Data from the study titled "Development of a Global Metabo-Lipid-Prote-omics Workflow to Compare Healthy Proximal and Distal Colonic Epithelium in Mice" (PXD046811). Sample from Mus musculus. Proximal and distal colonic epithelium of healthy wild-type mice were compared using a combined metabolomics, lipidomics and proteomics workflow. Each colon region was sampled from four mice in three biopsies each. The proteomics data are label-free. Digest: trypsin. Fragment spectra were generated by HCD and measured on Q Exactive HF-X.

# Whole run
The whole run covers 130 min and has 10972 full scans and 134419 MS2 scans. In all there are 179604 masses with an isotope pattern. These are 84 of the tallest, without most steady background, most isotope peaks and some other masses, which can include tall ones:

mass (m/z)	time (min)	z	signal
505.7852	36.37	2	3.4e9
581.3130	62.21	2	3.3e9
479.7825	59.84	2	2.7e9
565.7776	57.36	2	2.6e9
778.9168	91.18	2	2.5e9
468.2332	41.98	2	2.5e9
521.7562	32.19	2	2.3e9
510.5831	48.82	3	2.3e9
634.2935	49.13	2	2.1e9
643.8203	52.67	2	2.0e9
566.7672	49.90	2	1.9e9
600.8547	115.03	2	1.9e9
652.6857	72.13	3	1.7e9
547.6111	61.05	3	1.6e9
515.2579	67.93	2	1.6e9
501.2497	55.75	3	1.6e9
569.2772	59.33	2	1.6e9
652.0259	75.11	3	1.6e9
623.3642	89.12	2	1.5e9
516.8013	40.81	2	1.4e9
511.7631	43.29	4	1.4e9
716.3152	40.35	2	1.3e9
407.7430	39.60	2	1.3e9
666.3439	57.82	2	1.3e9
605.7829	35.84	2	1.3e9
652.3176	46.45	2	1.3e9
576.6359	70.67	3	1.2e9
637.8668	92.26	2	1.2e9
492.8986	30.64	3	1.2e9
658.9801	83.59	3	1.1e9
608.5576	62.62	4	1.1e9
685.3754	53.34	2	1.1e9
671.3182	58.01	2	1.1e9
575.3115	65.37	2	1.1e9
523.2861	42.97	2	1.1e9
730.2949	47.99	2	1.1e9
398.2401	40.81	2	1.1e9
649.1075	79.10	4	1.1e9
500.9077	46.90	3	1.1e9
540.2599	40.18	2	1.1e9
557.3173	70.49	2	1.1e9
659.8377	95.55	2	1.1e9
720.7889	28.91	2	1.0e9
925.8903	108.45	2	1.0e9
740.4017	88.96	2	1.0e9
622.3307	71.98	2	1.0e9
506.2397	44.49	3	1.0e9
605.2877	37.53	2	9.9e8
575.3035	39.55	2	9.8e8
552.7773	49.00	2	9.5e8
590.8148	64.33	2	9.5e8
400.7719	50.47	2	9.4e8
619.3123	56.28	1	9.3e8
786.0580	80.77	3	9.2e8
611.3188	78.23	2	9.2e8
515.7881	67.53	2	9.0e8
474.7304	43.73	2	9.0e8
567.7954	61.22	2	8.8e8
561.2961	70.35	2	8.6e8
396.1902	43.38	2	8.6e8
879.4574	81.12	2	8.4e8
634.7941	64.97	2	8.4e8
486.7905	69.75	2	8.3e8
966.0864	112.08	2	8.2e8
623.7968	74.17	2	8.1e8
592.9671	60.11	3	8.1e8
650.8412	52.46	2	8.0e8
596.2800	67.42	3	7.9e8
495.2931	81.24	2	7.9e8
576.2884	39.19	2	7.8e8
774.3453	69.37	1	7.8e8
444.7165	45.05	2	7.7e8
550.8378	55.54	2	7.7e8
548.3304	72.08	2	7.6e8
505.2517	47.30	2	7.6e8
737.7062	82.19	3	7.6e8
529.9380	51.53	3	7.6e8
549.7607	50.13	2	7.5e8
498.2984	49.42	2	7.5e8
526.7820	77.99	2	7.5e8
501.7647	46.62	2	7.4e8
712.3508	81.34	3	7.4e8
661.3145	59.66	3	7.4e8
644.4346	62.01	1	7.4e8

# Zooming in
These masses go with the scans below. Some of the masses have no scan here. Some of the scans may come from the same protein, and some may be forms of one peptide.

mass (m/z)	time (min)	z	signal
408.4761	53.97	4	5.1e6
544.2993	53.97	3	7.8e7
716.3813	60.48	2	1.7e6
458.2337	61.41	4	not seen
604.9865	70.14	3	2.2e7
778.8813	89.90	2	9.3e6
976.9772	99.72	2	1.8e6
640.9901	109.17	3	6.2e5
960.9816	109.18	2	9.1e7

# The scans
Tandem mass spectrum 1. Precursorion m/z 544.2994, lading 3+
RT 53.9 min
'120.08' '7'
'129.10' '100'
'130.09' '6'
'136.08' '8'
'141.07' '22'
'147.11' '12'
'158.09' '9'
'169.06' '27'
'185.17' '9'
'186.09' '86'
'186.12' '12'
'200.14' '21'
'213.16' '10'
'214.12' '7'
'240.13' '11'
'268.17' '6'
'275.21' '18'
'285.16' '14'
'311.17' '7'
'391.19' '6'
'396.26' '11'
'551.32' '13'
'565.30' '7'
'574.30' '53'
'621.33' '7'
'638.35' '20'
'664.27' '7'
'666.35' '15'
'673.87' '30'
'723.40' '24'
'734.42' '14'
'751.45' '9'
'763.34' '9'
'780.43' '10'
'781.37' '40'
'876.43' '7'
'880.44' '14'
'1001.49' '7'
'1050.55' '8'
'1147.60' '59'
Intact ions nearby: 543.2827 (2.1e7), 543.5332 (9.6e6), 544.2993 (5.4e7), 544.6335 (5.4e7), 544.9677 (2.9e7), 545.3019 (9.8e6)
Best candidate: ANVAKPGLVDDFEKK
Reliability: high, 99%
Interpreted peaks:
147.11 → y1
275.21 → y2
551.32 → y4
666.35 → y5
781.37 → y6
391.19 → y6++
880.44 → y7
1050.55 → y9
1147.60 → y10
574.30 → y10++
673.87 → y12++
723.40 → y13++
780.43 → y14++
186.09 → b2
285.16 → b3
751.45 → b8
129.10 → y1-H2O
130.09 → y1-NH3
565.30 → y10-H2O++
169.06 → b2-NH3
621.33 → b7-NH3
311.17 → b7-NH3++
734.42 → b8-NH3
158.09 → a2
185.17 → int LV-CO
186.12 → int NV-CO
200.14 → int AK
213.16 → int LV
214.12 → int NV
268.17 → int PGL
396.26 → int VAKP
120.08 → imm(F)

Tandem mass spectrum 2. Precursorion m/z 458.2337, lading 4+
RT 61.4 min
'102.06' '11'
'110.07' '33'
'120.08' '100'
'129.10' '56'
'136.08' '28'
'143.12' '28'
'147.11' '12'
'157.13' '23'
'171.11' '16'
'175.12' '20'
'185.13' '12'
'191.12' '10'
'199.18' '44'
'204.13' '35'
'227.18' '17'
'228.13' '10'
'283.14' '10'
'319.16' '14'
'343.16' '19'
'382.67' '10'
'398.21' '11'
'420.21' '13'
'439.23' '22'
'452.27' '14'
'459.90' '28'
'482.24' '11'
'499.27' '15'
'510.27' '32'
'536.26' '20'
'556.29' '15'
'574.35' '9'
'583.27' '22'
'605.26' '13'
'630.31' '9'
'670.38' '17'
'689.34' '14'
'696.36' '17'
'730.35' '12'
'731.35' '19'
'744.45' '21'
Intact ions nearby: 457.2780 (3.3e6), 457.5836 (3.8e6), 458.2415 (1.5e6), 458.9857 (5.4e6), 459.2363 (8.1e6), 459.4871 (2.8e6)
Best candidate: unidentified

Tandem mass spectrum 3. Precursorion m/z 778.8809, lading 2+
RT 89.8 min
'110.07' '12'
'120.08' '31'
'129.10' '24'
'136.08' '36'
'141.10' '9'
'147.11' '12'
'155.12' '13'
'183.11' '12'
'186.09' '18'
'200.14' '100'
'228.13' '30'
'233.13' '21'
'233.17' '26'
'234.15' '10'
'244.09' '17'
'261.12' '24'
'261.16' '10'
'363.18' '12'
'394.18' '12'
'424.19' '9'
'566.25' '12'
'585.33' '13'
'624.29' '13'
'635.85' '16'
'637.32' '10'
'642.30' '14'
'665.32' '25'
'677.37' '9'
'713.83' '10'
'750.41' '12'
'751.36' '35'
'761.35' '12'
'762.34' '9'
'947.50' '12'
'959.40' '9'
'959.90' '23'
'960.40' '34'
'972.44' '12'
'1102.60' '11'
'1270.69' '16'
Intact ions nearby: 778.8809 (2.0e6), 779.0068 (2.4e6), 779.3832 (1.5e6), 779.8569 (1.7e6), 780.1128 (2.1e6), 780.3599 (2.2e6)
Best candidate: YPYWPHQPIENL
Reliability: fairly high, 90%
Interpreted peaks:
585.33 → y5
947.50 → y8
261.12 → b2
424.19 → b3
972.44 → b7
228.13 → y2-H2O
233.13 → a2
110.07 → imm(H)
136.08 → imm(Y)

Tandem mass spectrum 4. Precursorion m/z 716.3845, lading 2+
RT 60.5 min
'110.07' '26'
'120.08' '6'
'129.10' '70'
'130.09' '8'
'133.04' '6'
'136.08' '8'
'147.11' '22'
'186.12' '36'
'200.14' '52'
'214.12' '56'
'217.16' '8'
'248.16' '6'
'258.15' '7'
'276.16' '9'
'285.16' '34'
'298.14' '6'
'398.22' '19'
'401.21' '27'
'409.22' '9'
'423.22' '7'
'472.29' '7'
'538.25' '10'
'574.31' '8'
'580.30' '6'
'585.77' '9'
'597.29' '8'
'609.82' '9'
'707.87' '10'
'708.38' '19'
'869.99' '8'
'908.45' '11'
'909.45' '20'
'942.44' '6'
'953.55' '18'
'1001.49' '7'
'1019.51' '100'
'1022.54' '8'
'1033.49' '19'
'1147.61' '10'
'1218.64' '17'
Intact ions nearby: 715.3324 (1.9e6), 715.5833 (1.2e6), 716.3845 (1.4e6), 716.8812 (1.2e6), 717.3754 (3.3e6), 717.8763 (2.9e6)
Best candidate: NVAKPGLVDDFEK
Reliability: fairly high, 90%
Interpreted peaks:
147.11 → y1
276.16 → y2
423.22 → y3
538.25 → y4
1019.51 → y9
1147.61 → y10
574.31 → y10++
1218.64 → y11
609.82 → y11++
214.12 → b2
285.16 → b3
129.10 → y1-H2O
130.09 → y1-NH3
258.15 → y2-H2O
1001.49 → y9-H2O
186.12 → a2
707.87 → precursor-NH3++
200.14 → int AK
597.29 → int PGLVDD
120.08 → imm(F)

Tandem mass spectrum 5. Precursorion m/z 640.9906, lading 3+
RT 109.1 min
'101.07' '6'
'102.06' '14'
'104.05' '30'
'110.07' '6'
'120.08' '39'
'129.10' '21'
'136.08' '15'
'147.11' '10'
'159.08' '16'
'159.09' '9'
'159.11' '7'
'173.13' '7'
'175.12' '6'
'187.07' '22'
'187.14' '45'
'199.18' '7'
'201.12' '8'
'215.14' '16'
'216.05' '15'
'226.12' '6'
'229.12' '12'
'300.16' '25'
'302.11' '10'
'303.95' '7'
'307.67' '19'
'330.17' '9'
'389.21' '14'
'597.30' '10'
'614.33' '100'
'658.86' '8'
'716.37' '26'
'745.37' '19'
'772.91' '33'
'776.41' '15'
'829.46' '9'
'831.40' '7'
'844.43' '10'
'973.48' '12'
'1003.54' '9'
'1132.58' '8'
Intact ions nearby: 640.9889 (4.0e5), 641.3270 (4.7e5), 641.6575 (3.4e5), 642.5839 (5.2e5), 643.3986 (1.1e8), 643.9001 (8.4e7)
Best candidate: TIDWVSFVEVMPQNQK
Reliability: high, 99%
Interpreted peaks:
147.11 → y1
389.21 → y3
614.33 → y5
307.67 → y5++
745.37 → y6
844.43 → y7
973.48 → y8
215.14 → b2
330.17 → b3
129.10 → y1-H2O
597.30 → b5-H2O
831.40 → b7-H2O
187.14 → a2
201.12 → int ID-CO
226.12 → int PQ
229.12 → int ID
302.11 → int DW
101.07 → imm(Q)
102.06 → imm(E)
104.05 → imm(M)
120.08 → imm(F)
159.09 → imm(W)

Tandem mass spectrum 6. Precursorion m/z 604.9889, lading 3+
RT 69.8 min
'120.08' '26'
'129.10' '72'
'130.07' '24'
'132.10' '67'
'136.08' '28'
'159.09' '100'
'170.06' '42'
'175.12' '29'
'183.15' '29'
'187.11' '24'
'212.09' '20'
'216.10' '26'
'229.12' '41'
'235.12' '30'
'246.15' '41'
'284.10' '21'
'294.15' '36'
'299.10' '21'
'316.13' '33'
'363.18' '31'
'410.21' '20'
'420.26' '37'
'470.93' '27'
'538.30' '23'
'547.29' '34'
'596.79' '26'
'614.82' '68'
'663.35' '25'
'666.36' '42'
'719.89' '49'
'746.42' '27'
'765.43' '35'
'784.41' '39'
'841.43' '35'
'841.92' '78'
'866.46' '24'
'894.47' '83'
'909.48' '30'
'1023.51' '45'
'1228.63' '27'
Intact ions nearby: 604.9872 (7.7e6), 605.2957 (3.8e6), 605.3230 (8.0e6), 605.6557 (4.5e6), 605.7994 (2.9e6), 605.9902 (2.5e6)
Best candidate: KKYPYWPHQPIENL
Reliability: high, 99%
Interpreted peaks:
132.10 → y1
246.15 → y2
129.10 → b2++
420.26 → b3
866.46 → b6
1228.63 → b9
614.82 → b9++
663.35 → b10++
719.89 → b11++
784.41 → b12++
841.43 → b13++
229.12 → y2-NH3
235.12 → int PH
363.18 → int PHQ
136.08 → imm(Y)
159.09 → imm(W)
Another precursor seems to contribute: WEEVQSYIR/2 at m/z 605.30, with y1 175.12, b2 316.13, y4 538.30, y5 666.36, y6 765.43, y7 894.47, y8 1023.51

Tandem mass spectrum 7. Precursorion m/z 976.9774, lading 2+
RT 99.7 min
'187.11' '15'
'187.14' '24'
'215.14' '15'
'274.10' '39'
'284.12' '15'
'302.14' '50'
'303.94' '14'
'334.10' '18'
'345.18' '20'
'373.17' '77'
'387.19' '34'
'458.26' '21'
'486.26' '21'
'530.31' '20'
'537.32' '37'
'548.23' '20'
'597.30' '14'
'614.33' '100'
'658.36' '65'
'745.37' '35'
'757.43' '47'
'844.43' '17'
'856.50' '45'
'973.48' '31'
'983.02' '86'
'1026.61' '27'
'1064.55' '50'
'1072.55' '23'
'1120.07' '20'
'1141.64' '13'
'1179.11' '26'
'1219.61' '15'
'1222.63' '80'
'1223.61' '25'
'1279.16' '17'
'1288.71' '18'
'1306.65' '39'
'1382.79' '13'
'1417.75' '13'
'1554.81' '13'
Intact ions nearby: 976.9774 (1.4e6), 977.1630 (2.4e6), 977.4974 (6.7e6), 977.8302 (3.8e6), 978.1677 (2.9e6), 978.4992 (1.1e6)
Compared with scan 5, this peptide measures about 31.99 Da heavier. The peaks in common include that scan's b2, y5, y6, y7 and y8.
Best candidate: TIDW(+31.99)VSFVEVMPQNQK
Reliability: fairly high, 85%
Alternatives: another sequence or form (very low, 15%)
Interpreted peaks:
614.33 → y5
745.37 → y6
844.43 → y7
973.48 → y8
1072.55 → y9
1219.61 → y10
1306.65 → y11
215.14 → b2
597.30 → y5-NH3
187.14 → a2

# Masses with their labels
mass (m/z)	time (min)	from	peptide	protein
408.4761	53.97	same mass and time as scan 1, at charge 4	ANVAKPGLVDDFEKK	Atp5pd
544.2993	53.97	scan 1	ANVAKPGLVDDFEKK	Atp5pd
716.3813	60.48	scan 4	NVAKPGLVDDFEK	Atp5pd
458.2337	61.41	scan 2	unknown	-
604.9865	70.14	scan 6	KKYPYWPHQPIENL	Atp5pd
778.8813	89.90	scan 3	YPYWPHQPIENL	Atp5pd
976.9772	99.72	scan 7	TIDW(+31.99)VSFVEVMPQNQK	Atp5pd
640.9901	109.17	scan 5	TIDWVSFVEVMPQNQK	Atp5pd
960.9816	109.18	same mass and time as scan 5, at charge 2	TIDWVSFVEVMPQNQK	Atp5pd

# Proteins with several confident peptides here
- Scans 1, 3, 4, 5, 6 and 7: 5 peptides of ATP synthase peripheral stalk subunit d, mitochondrial (Atp5pd, Q9DCX2). These scans cover residues 10-25, 59-73 and 148-161 of its 161 residues.